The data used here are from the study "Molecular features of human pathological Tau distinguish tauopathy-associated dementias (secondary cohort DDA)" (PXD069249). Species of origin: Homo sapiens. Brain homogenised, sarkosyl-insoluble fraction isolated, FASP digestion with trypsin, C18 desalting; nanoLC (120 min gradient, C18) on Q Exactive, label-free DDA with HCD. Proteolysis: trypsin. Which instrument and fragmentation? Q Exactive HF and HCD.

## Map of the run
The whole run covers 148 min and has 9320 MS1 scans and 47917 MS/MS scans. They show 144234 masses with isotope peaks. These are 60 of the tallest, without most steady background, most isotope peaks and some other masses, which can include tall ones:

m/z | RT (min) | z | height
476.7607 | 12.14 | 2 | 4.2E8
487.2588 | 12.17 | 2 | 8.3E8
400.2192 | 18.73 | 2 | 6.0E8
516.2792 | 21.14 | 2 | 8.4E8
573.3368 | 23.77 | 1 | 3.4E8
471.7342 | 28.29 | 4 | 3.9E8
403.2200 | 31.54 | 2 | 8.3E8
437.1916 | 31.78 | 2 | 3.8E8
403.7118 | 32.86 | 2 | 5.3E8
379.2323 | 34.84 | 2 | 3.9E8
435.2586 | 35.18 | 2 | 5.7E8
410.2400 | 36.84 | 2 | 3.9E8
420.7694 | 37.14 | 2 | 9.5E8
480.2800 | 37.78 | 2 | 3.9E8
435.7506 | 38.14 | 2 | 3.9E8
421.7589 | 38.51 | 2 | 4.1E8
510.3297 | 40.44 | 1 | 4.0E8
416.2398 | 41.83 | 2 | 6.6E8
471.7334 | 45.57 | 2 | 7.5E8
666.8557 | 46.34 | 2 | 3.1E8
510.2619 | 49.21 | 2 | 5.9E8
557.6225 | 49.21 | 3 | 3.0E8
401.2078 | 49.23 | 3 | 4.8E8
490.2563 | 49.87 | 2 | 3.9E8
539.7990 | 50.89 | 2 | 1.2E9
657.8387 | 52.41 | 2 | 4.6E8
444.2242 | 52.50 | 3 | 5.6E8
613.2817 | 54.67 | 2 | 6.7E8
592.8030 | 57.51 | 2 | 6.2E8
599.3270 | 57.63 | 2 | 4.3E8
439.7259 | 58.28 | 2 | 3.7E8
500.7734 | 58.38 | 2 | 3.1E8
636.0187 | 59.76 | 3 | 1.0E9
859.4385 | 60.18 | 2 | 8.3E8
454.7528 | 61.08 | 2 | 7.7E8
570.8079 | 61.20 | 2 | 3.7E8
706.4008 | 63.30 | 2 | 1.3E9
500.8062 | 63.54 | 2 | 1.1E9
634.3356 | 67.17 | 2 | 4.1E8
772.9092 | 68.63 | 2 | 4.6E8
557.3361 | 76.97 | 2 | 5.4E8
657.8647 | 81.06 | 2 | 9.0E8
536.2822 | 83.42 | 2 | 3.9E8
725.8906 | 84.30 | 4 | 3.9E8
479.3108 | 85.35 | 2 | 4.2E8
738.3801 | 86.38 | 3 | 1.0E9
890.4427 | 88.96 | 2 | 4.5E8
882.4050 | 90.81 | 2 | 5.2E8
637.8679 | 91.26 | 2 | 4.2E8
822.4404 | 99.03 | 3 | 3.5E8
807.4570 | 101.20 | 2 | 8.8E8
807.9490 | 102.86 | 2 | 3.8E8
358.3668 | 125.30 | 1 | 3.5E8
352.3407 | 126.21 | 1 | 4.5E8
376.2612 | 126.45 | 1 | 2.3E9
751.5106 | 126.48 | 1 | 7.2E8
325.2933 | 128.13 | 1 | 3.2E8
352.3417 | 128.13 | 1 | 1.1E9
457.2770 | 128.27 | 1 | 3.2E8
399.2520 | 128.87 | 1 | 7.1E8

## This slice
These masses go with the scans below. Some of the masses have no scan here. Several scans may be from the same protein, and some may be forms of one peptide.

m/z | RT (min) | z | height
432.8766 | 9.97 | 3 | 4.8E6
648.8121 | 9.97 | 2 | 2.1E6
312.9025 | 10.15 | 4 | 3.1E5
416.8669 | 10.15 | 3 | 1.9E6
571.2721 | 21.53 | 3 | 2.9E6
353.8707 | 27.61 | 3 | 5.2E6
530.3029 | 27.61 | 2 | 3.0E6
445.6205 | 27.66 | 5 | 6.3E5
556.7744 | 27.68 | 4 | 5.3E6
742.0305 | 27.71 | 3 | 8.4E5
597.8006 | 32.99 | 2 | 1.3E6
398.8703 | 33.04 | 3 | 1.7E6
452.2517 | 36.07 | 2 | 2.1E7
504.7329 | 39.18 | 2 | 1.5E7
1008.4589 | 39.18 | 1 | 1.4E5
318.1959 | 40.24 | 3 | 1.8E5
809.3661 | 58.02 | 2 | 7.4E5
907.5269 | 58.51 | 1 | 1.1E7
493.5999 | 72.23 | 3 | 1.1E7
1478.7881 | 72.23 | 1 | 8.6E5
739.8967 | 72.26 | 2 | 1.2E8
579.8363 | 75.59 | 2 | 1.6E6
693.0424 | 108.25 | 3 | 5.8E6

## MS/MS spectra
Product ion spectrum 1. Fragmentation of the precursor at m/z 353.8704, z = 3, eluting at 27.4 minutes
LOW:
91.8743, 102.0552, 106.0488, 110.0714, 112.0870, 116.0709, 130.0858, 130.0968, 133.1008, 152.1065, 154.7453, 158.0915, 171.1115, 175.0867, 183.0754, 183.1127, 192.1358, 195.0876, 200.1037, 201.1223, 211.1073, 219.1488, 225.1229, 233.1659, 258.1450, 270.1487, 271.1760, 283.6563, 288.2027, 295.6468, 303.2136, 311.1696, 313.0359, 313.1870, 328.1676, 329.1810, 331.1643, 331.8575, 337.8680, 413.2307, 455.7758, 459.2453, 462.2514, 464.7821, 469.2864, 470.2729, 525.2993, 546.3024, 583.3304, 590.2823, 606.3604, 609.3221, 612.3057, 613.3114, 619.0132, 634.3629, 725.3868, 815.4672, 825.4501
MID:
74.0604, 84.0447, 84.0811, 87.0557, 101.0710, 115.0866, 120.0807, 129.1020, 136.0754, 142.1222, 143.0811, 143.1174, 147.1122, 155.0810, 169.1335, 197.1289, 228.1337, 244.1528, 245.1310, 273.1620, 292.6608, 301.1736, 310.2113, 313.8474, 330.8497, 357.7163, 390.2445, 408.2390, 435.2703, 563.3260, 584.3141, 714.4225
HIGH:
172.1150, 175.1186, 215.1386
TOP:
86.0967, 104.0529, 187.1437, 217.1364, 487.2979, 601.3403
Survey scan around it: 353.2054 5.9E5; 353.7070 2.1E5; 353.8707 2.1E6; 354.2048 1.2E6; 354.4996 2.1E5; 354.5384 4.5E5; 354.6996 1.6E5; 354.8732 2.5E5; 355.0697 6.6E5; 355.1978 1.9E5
Best match: MLTINPSKR 99%
From: Calcium/calmodulin-dependent protein kinase type II subunit alpha (CAMK2A, Q9UQM7)
Peak annotations:
imm. T: 74.0604
imm. K-NH3: 84.0811
imm. L/I: 86.0967
imm. N: 87.0557
imm. M: 104.0529
imm. R-NH3: 112.0870
y1-NH3: 158.0915
y1: 175.1186
LT-CO internal: 187.1437
LT-H2O internal: 197.1289
LT internal: 215.1386
a2: 217.1364
IN internal: 228.1337
y4++: 244.1528
b2: 245.1310
y5-NH3++: 292.6608
y5++: 301.1736
y2: 303.2136
TIN-H2O internal: 311.1696
PSK internal: 313.1870
b3-H2O: 328.1676
TIN internal: 329.1810
y6++: 357.7163
y3: 390.2445
y7++: 408.2390
y8-H2O++: 455.7758
y8++: 464.7821
y4-H2O: 469.2864
y4-NH3: 470.2729
y4: 487.2979
y5-H2O: 583.3304
y5-NH3: 584.3141
y5: 601.3403
y6: 714.4225
y7: 815.4672

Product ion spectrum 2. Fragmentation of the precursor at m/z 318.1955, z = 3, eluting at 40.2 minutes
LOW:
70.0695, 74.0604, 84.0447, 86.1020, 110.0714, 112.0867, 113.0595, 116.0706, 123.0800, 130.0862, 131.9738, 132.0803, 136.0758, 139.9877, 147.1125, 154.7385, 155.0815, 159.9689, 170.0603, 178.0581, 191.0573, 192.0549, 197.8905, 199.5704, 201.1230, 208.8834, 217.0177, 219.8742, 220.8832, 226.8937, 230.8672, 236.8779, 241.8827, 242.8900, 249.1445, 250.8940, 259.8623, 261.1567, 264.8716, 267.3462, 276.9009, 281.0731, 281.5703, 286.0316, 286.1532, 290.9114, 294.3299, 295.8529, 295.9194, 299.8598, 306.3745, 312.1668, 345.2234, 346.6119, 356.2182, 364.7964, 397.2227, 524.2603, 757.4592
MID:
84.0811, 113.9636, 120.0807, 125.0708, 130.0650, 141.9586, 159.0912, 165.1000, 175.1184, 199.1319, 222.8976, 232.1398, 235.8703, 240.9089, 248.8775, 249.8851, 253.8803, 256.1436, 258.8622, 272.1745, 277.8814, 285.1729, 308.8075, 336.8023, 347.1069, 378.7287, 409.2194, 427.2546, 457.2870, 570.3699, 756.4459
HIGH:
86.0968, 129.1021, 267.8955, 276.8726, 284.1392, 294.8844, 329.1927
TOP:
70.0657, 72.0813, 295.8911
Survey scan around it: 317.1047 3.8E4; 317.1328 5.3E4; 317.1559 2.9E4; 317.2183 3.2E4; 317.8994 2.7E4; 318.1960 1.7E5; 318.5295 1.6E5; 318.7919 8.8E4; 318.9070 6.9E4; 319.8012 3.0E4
Best match: VPWLKPGR 99%
From: Isoform 3 of Myelin basic protein (MBP, P02686-3)
Peak annotations:
imm. P: 70.0657
imm. V: 72.0813
imm. K-NH3: 84.0811
imm. L/I: 86.0968
imm. R-NH3: 112.0867
imm. W: 159.0912
y3++: 165.1000
y1: 175.1184
y2: 232.1398
y7+++: 285.1729
y3-NH3: 312.1668
y3: 329.1927
y6++: 378.7287
PWL internal: 397.2227
y7++: 427.2546
y4: 457.2870
y5: 570.3699
y6: 756.4459

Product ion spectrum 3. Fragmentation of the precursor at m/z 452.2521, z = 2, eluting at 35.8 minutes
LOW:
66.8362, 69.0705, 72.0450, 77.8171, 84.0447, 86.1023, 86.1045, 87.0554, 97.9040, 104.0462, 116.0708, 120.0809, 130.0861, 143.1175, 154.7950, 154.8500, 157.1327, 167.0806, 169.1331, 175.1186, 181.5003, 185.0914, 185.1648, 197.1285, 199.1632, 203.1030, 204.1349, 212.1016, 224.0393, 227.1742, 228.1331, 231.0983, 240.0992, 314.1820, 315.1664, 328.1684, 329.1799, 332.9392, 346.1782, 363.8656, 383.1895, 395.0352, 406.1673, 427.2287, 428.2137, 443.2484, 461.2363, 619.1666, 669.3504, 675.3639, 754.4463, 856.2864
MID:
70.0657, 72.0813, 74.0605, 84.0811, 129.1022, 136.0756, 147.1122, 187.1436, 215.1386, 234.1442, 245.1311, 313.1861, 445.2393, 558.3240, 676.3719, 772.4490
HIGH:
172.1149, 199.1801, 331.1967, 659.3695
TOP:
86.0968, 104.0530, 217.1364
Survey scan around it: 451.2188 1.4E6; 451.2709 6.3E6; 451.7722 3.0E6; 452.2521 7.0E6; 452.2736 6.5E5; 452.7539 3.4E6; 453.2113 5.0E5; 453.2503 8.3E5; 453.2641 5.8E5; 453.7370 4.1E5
Compared with scan 1, the neutral mass is about 156.10 Da lighter. The peaks in common include scan 1's b2. Shifted by that mass: scan 1's y2 to 147.1122 (y1 here), y3 to 234.1442 (y2 here), y4 to 331.1967 (y3 here), y5 to 445.2393 (y4 here), y6 to 558.3240 (y5 here).
Best match: MLTINPSK 99%
From: Calcium/calmodulin-dependent protein kinase type II subunit alpha (CAMK2A, Q9UQM7)
Peak annotations:
imm. P: 70.0657
imm. T: 74.0605
imm. K-NH3: 84.0811
imm. L/I: 86.0968
imm. N: 87.0554
imm. M: 104.0530
y1-H2O: 129.1022
y1-NH3: 130.0861
y1: 147.1122
PS-H2O internal: 167.0806
PS internal: 185.0914
LT-CO internal: 187.1436
LT-H2O internal: 197.1285
NP internal: 212.1016
LT internal: 215.1386
a2: 217.1364
IN internal: 228.1331
y2: 234.1442
b2: 245.1311
y3-H2O: 313.1861
b3-H2O: 328.1684
TIN internal: 329.1799
y3: 331.1967
b3: 346.1782
y4-H2O: 427.2287
y4-NH3: 428.2137
precursor-H2O++: 443.2484
y4: 445.2393
y5: 558.3240
y6: 659.3695
y7-H2O: 754.4463
y7: 772.4490

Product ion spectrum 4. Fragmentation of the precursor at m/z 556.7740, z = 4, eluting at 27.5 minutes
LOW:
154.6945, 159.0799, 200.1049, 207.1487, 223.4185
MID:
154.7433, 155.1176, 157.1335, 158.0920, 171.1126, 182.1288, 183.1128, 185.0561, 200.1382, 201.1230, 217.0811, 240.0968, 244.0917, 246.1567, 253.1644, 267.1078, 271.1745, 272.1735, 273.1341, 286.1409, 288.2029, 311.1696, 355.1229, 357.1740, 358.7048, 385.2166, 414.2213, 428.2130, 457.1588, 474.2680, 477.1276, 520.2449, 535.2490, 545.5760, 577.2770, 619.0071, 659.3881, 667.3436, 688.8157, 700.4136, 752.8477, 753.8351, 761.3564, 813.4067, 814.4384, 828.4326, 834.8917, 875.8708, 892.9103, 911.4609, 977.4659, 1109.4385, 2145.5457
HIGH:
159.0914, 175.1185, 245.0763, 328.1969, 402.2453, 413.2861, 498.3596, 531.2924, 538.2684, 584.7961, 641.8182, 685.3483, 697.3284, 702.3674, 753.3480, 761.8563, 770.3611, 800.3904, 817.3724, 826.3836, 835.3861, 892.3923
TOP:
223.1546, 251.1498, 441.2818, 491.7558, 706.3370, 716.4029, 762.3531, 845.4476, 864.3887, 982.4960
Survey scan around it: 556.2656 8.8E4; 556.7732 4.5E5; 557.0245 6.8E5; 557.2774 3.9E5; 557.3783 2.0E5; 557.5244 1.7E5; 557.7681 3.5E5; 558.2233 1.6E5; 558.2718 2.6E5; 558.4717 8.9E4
Best match: KAAGIDEQENWHEGKENIR 99%
From: Cytosol aminopeptidase (LAP3, P28838)
Peak annotations:
y1-NH3: 158.0920
imm. W: 159.0914
GI internal: 171.1126
y1: 175.1185
b2-H2O: 182.1288
b2-NH3: 183.1128
b2: 200.1382
DE-CO internal: 217.0811
EN internal: 244.0917
DE internal: 245.0763
b3-H2O: 253.1644
HE internal: 267.1078
b3: 271.1745
GID internal: 286.1409
y2: 288.2029
b4-NH3: 311.1696
b4: 328.1969
ENI internal: 357.1740
y6++: 358.7048
y3-NH3: 385.2166
y3: 402.2453
a5: 413.2861
y7-H2O++: 414.2213
y10+++: 428.2130
b5: 441.2818
y8++: 491.7558
b10-NH3++: 520.2449
y4: 531.2924
y9++: 584.7961
y10++: 641.8182
y5: 659.3881
b7-H2O: 667.3436
b7: 685.3483
y11-H2O++: 697.3284
y11++: 706.3370
y6: 716.4029
y12-H2O++: 761.3564
y12-NH3++: 761.8563
y12-NH3++ 13C: 762.3531
y12++: 770.3611
b8: 813.4067
y13-NH3++: 826.3836
y13++: 834.8917
y7: 845.4476
y14++: 892.3923
y16++: 977.4659
y8: 982.4960

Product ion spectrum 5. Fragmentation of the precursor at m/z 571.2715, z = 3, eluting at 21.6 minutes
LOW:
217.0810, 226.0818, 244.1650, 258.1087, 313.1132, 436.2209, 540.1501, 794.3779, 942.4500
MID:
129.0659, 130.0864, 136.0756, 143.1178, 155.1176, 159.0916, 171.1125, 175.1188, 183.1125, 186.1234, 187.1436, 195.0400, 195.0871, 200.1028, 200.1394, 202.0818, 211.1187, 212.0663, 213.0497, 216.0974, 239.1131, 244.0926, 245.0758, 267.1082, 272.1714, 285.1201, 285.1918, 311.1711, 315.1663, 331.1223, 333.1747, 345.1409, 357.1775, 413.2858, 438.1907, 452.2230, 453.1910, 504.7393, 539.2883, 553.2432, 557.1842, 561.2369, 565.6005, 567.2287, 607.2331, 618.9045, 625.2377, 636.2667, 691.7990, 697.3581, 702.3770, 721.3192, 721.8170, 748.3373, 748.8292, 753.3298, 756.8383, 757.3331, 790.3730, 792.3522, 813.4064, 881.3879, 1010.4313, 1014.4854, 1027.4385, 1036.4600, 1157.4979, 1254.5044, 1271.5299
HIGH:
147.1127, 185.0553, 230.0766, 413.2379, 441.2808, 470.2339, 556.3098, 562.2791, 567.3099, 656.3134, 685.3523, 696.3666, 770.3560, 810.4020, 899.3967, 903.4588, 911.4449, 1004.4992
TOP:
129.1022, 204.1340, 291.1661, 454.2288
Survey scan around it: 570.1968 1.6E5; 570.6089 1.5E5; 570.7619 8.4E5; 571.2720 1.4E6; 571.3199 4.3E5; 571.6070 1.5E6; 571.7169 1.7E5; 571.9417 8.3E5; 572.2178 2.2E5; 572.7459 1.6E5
Relative to scan 4, this peptide measures about 512.27 Da lighter. Recurring here: scan 4's b2, b5, b7 and b8. Shifted by that mass, divided by the ion's charge: scan 4's y5 to 147.1127 (y1 here), y6 to 204.1340 (y2 here), y7 to 333.1747 (y3 here), y8 to 470.2339 (y4 here), y14++ to 636.2667 (y10++ here).
Best match: KAAGIDEQENWHEGK 99%
From: Cytosol aminopeptidase (LAP3, P28838)
Peak annotations:
y1-H2O: 129.1022
y1-NH3: 130.0864
y1: 147.1127
imm. W: 159.0916
b2-NH3: 183.1125
y2-H2O: 186.1234
AAG internal: 200.1028
b2: 200.1394
y2: 204.1340
b4-NH3: 311.1711
y3-H2O: 315.1663
y3: 333.1747
AGID internal: 357.1775
a5: 413.2858
NWH internal: 438.1907
b5: 441.2808
y4-H2O: 452.2230
y4: 470.2339
b6: 556.3098
precursor-NH3+++: 565.6005
ENWH internal: 567.2287
y10++: 636.2667
y5: 656.3134
b7: 685.3523
y12++: 721.3192
y6-NH3: 753.3298
y13++: 756.8383
y6: 770.3560
y14++: 792.3522
b8: 813.4064
y7-H2O: 881.3879
y7: 899.3967
b9: 942.4500
y8-NH3: 1010.4313
y10-NH3: 1254.5044
y10: 1271.5299

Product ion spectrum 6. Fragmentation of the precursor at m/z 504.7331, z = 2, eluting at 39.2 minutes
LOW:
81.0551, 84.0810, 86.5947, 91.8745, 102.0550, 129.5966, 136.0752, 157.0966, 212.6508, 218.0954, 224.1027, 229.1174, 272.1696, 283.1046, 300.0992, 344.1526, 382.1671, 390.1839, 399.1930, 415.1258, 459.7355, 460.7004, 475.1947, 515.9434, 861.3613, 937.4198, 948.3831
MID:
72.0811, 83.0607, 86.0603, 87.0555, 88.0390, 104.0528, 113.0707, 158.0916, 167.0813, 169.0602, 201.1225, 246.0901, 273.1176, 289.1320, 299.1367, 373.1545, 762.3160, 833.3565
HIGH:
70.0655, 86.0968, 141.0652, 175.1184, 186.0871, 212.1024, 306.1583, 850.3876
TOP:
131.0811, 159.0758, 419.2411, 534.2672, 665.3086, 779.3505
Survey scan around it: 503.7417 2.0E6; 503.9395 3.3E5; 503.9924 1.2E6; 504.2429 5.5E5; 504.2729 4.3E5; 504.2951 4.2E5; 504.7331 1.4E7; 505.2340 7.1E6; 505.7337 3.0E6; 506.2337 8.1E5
Best match: ASANMDLMR 99%
From: Cytosol aminopeptidase (LAP3, P28838)
Peak annotations:
imm. L/I: 86.0968
imm. N: 87.0555
imm. D: 88.0390
imm. M: 104.0528
a2: 131.0811
b2-H2O: 141.0652
y1-NH3: 158.0916
b2: 159.0758
y1: 175.1184
AN internal: 186.0871
DL-CO internal: 201.1225
b3-H2O: 212.1024
NM-CO internal: 218.0954
DL internal: 229.1174
NM internal: 246.0901
SAN internal: 273.1176
y2-NH3: 289.1320
y2: 306.1583
b4: 344.1526
y3: 419.2411
y8-NH3++: 460.7004
b5: 475.1947
y4: 534.2672
y5: 665.3086
y6: 779.3505
y7-NH3: 833.3565
y7: 850.3876
y8: 937.4198

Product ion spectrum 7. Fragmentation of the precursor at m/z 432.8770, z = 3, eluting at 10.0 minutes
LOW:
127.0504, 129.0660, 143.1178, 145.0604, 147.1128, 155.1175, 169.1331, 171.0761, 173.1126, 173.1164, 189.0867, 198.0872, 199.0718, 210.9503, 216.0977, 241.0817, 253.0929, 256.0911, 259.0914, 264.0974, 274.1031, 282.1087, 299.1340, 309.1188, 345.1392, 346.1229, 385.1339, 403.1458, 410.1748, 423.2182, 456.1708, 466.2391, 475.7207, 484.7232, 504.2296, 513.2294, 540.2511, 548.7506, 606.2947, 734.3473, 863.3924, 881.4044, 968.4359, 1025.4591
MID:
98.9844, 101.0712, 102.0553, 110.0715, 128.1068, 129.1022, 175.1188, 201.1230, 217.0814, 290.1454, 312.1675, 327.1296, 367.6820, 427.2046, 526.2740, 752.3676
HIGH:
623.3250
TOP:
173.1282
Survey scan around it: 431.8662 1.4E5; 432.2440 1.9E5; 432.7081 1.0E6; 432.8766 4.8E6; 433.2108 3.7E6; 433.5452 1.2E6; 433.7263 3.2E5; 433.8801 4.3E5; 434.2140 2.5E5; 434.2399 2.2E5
Best match: TVAGSEEPVHDR 99%
From: Opalin (OPALIN, Q96PE5)
Peak annotations:
AG-CO internal: 101.0712
imm. E: 102.0553
imm. H: 110.0715
GS-H2O internal: 127.0504
AG internal: 129.0660
GS internal: 145.0604
a2: 173.1282
y1: 175.1188
SE-CO internal: 189.0867
AGS-H2O internal: 198.0872
SE-H2O internal: 199.0718
b2: 201.1230
AGS internal: 216.0977
SE internal: 217.0814
EE-H2O internal: 241.0817
HD internal: 253.0929
GSE-H2O internal: 256.0911
EE internal: 259.0914
GSE internal: 274.1031
y2: 290.1454
y5++: 312.1675
AGSE internal: 345.1392
SEE internal: 346.1229
y6-H2O++: 367.6820
GSEE internal: 403.1458
y3-NH3: 410.1748
y3: 427.2046
y8-H2O++: 475.7207
y8++: 484.7232
y9-H2O++: 504.2296
y9++: 513.2294
y4: 526.2740
y10-NH3++: 540.2511
y10++: 548.7506
y5-NH3: 606.2947
y5: 623.3250
y6-H2O: 734.3473
y6: 752.3676
y7-H2O: 863.3924
y7: 881.4044
y8: 968.4359
y9: 1025.4591

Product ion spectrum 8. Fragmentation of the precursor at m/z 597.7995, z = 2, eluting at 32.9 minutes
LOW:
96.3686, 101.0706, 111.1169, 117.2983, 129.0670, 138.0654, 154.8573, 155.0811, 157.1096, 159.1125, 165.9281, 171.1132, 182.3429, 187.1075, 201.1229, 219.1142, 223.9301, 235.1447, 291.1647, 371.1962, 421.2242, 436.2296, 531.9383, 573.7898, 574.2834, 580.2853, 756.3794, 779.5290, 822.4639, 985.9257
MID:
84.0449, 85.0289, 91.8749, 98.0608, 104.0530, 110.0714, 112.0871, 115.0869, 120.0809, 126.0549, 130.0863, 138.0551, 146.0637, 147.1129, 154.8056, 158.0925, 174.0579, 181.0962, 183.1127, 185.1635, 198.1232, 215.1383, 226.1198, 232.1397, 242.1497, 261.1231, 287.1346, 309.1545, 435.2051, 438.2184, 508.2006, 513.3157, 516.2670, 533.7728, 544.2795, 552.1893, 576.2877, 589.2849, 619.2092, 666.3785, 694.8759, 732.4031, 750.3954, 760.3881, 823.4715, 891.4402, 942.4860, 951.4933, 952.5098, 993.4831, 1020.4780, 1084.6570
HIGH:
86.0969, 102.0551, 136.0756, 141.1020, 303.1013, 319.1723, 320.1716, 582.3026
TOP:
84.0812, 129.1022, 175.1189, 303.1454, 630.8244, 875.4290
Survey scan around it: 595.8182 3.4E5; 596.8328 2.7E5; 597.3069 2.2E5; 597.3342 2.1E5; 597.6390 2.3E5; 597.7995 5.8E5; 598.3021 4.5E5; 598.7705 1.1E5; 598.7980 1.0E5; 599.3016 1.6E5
Best match: YRPTIEMER 95%
From: Opalin (OPALIN, Q96PE5)
Peak annotations:
imm. E-H2O: 84.0449
imm. L/I: 86.0969
imm. E: 102.0551
imm. M: 104.0530
imm. R-NH3: 112.0871
imm. Y: 136.0756
y1-H2O: 157.1096
y1-NH3: 158.0925
y1: 175.1189
y2-NH3: 287.1346
b2-NH3: 303.1454
b2: 320.1716
y3: 435.2051
y7++: 438.2184
y8++: 516.2670
precursor-NH3++: 589.2849
y7: 875.4290
b7: 891.4402
b8: 1020.4780

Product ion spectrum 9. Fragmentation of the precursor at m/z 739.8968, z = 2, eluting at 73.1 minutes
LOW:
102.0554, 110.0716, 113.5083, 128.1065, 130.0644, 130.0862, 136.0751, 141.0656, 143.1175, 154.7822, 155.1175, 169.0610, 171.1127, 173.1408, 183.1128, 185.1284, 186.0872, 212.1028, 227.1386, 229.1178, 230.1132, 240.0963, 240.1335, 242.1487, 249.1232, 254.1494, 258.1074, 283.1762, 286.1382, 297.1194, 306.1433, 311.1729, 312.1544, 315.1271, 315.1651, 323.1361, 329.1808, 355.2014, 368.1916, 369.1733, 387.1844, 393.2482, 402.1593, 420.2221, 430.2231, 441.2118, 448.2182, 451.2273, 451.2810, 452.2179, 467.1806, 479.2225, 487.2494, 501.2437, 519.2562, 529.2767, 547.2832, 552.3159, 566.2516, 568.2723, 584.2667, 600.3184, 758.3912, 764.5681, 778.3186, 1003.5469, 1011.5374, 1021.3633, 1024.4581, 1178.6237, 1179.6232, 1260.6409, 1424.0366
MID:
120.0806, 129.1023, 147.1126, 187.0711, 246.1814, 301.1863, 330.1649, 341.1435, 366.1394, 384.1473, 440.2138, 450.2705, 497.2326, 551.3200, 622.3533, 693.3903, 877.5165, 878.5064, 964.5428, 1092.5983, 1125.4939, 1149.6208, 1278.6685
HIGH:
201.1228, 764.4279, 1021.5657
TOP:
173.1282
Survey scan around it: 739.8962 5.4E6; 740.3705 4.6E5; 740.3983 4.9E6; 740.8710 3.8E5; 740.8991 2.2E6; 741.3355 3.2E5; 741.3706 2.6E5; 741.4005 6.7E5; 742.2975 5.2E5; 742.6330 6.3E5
Best match: TVEGAGSIAAATGFVK 99%
From: Alpha-synuclein (SNCA, P37840)
Peak annotations:
imm. E: 102.0554
imm. F: 120.0806
y1-H2O: 129.1023
y1-NH3: 130.0862
y1: 147.1126
EG-H2O internal: 169.0610
a2: 173.1282
b2-H2O: 183.1128
IA internal: 185.1284
GAG internal: 186.0872
EG internal: 187.0711
b2: 201.1228
ATG-H2O internal: 212.1028
VE internal: 229.1178
ATG internal: 230.1132
EGA-H2O internal: 240.0963
y2: 246.1814
EGA internal: 258.1074
VEG internal: 286.1382
TGF internal: 306.1433
b3-H2O: 312.1544
EGAG internal: 315.1271
AAAT internal: 315.1651
AGSI internal: 329.1808
b3: 330.1649
b4-H2O: 369.1733
b4: 387.1844
y3: 393.2482
b5-H2O: 440.2138
y4: 450.2705
b6-H2O: 497.2326
y5: 551.3200
b7-H2O: 584.2667
y6: 622.3533
y7: 693.3903
y8: 764.4279
y9: 877.5165
y10: 964.5428
y11-H2O: 1003.5469
y11: 1021.5657
y12: 1092.5983
y13: 1149.6208
y14-H2O: 1260.6409
y14: 1278.6685

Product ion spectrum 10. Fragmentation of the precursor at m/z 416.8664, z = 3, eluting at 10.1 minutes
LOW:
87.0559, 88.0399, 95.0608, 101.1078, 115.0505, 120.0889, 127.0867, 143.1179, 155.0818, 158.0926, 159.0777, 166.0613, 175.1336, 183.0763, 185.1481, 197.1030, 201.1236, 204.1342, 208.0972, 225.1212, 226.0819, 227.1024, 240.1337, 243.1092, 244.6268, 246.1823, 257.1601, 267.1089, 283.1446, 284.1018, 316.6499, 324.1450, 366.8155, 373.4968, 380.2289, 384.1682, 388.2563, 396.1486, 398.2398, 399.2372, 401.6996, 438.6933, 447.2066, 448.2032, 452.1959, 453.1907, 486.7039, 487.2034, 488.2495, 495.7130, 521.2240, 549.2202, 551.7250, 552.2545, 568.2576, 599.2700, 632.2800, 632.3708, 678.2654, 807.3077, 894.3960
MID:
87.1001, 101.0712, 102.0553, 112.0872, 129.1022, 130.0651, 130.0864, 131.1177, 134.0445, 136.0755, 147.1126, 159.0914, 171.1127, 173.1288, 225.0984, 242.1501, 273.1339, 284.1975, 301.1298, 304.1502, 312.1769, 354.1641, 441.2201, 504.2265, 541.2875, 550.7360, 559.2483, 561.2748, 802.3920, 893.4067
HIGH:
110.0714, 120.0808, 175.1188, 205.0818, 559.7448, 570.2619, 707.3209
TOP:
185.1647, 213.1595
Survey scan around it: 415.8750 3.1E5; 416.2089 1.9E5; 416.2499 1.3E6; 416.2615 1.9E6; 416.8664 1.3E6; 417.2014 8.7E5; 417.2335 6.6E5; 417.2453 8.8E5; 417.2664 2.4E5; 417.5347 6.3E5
Best match: IQNWHEEHR 99%
From: Radixin (RDX, P35241)
Peak annotations:
imm. N: 87.0559
imm. Q: 101.0712
imm. E: 102.0553
imm. H: 110.0714
imm. R-NH3: 112.0872
y1-NH3: 158.0926
imm. W: 159.0914
y1: 175.1188
b2-NH3: 225.1212
b2: 242.1501
y2: 312.1769
y5++: 354.1641
HEE internal: 396.1486
y6-NH3++: 438.6933
y3: 441.2201
y6++: 447.2066
WHE internal: 453.1907
y7-NH3++: 495.7130
y7++: 504.2265
y4-H2O: 552.2545
y8-H2O++: 559.2483
y8-NH3++: 559.7448
y8++: 568.2576
y4: 570.2619
y5: 707.3209
y6: 893.4067

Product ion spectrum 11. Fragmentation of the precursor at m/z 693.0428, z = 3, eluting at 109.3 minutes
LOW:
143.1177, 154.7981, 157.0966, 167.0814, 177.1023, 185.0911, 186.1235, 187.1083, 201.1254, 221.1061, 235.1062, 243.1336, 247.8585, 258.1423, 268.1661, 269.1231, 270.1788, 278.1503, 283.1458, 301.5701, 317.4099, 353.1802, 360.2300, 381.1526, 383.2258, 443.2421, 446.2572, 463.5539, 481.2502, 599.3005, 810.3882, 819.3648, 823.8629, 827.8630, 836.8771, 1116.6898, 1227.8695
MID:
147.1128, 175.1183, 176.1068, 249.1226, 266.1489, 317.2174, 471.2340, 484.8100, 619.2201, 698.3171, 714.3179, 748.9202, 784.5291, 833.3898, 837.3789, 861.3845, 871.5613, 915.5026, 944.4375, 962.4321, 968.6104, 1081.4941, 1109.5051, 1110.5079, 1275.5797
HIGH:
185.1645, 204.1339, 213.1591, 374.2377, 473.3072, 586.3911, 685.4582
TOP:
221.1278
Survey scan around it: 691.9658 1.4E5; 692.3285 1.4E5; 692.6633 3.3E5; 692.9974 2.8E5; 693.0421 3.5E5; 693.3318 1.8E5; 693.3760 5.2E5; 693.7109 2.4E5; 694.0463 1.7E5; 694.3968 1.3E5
Best match: TFYGLHQDFPSVVLVGLGK 99%
From: Cytosol aminopeptidase (LAP3, P28838)
Peak annotations:
y1: 147.1128
VG internal: 157.0966
PS-H2O internal: 167.0814
PS internal: 185.0911
VL-CO internal: 185.1645
y2-H2O: 186.1235
y2-NH3: 187.1083
y2: 204.1339
VL internal: 213.1591
a2: 221.1278
b2: 249.1226
LVG internal: 270.1788
y3: 317.2174
y4: 374.2377
HQD internal: 381.1526
PSVV internal: 383.2258
YGLH internal: 471.2340
y5: 473.3072
y10++: 484.8100
y6: 586.3911
y7: 685.4582
y8: 784.5291
y9: 871.5613
b8: 962.4321
y10: 968.6104
b9: 1109.5051
b9 13C: 1110.5079
b11-H2O: 1275.5797

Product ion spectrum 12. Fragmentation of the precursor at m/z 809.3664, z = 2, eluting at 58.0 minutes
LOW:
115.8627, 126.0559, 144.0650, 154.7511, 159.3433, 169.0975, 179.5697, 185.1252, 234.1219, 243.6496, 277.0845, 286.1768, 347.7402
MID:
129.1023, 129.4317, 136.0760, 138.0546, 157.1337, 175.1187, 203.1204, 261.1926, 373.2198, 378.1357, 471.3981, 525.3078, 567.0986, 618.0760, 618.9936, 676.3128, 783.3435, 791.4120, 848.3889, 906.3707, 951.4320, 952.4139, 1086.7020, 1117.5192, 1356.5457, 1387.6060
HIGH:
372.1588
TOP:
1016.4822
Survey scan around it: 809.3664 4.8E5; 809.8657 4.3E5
Best match: [-17.0265]-QLM[+15.9949]ETPANEMTPTR 90%
From: Cytosol aminopeptidase (LAP3, P28838)
Peak annotations:
PA internal: 169.0975
y1: 175.1187
M[+15.9949]E internal: 277.0845
b3: 372.1588
y3: 373.2198
M[+15.9949]ET internal: 378.1357
y7: 848.3889
y9: 1016.4822
y10: 1117.5192

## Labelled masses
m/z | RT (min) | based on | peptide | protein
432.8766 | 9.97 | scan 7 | TVAGSEEPVHDR | OPALIN
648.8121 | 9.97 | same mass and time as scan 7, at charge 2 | TVAGSEEPVHDR | OPALIN
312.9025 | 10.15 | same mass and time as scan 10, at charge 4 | IQNWHEEHR | RDX
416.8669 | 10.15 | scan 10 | IQNWHEEHR | RDX
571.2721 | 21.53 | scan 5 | KAAGIDEQENWHEGK | LAP3
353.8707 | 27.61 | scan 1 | MLTINPSKR | CAMK2A
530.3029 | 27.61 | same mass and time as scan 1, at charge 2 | MLTINPSKR | CAMK2A
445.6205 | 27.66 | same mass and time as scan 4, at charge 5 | KAAGIDEQENWHEGKENIR | LAP3
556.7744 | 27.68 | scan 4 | KAAGIDEQENWHEGKENIR | LAP3
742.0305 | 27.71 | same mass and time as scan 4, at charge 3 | KAAGIDEQENWHEGKENIR | LAP3
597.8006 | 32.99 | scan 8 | YRPTIEMER | OPALIN
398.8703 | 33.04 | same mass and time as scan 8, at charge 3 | YRPTIEMER | OPALIN
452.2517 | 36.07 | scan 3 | MLTINPSK | CAMK2A
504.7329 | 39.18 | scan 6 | ASANMDLMR | LAP3
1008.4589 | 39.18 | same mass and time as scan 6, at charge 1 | ASANMDLMR | LAP3
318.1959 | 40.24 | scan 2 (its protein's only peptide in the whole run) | VPWLKPGR | MBP (rests on one peptide)
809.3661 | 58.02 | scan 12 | [-17.0265]-QLM[+15.9949]ETPANEMTPTR | LAP3
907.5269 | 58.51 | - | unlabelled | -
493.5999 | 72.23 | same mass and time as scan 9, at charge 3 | TVEGAGSIAAATGFVK | SNCA
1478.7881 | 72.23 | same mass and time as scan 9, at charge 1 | TVEGAGSIAAATGFVK | SNCA
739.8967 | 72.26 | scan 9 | TVEGAGSIAAATGFVK | SNCA
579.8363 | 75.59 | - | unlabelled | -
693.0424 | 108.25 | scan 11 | TFYGLHQDFPSVVLVGLGK | LAP3

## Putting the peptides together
- Scans 1 and 3: 2 peptides of Calcium/calmodulin-dependent protein kinase type II subunit alpha (CAMK2A, Q9UQM7). These scans cover residues 251-259 of its 478 residues.
- Scans 4, 5, 6, 11 and 12: 5 peptides of Cytosol aminopeptidase (LAP3, P28838). These scans cover residues 85-122, 201-214 and 295-303 of its 519 residues.
- Scans 7 and 8: 2 peptides of Opalin (OPALIN, Q96PE5). These scans cover residues 107-127 of its 141 residues.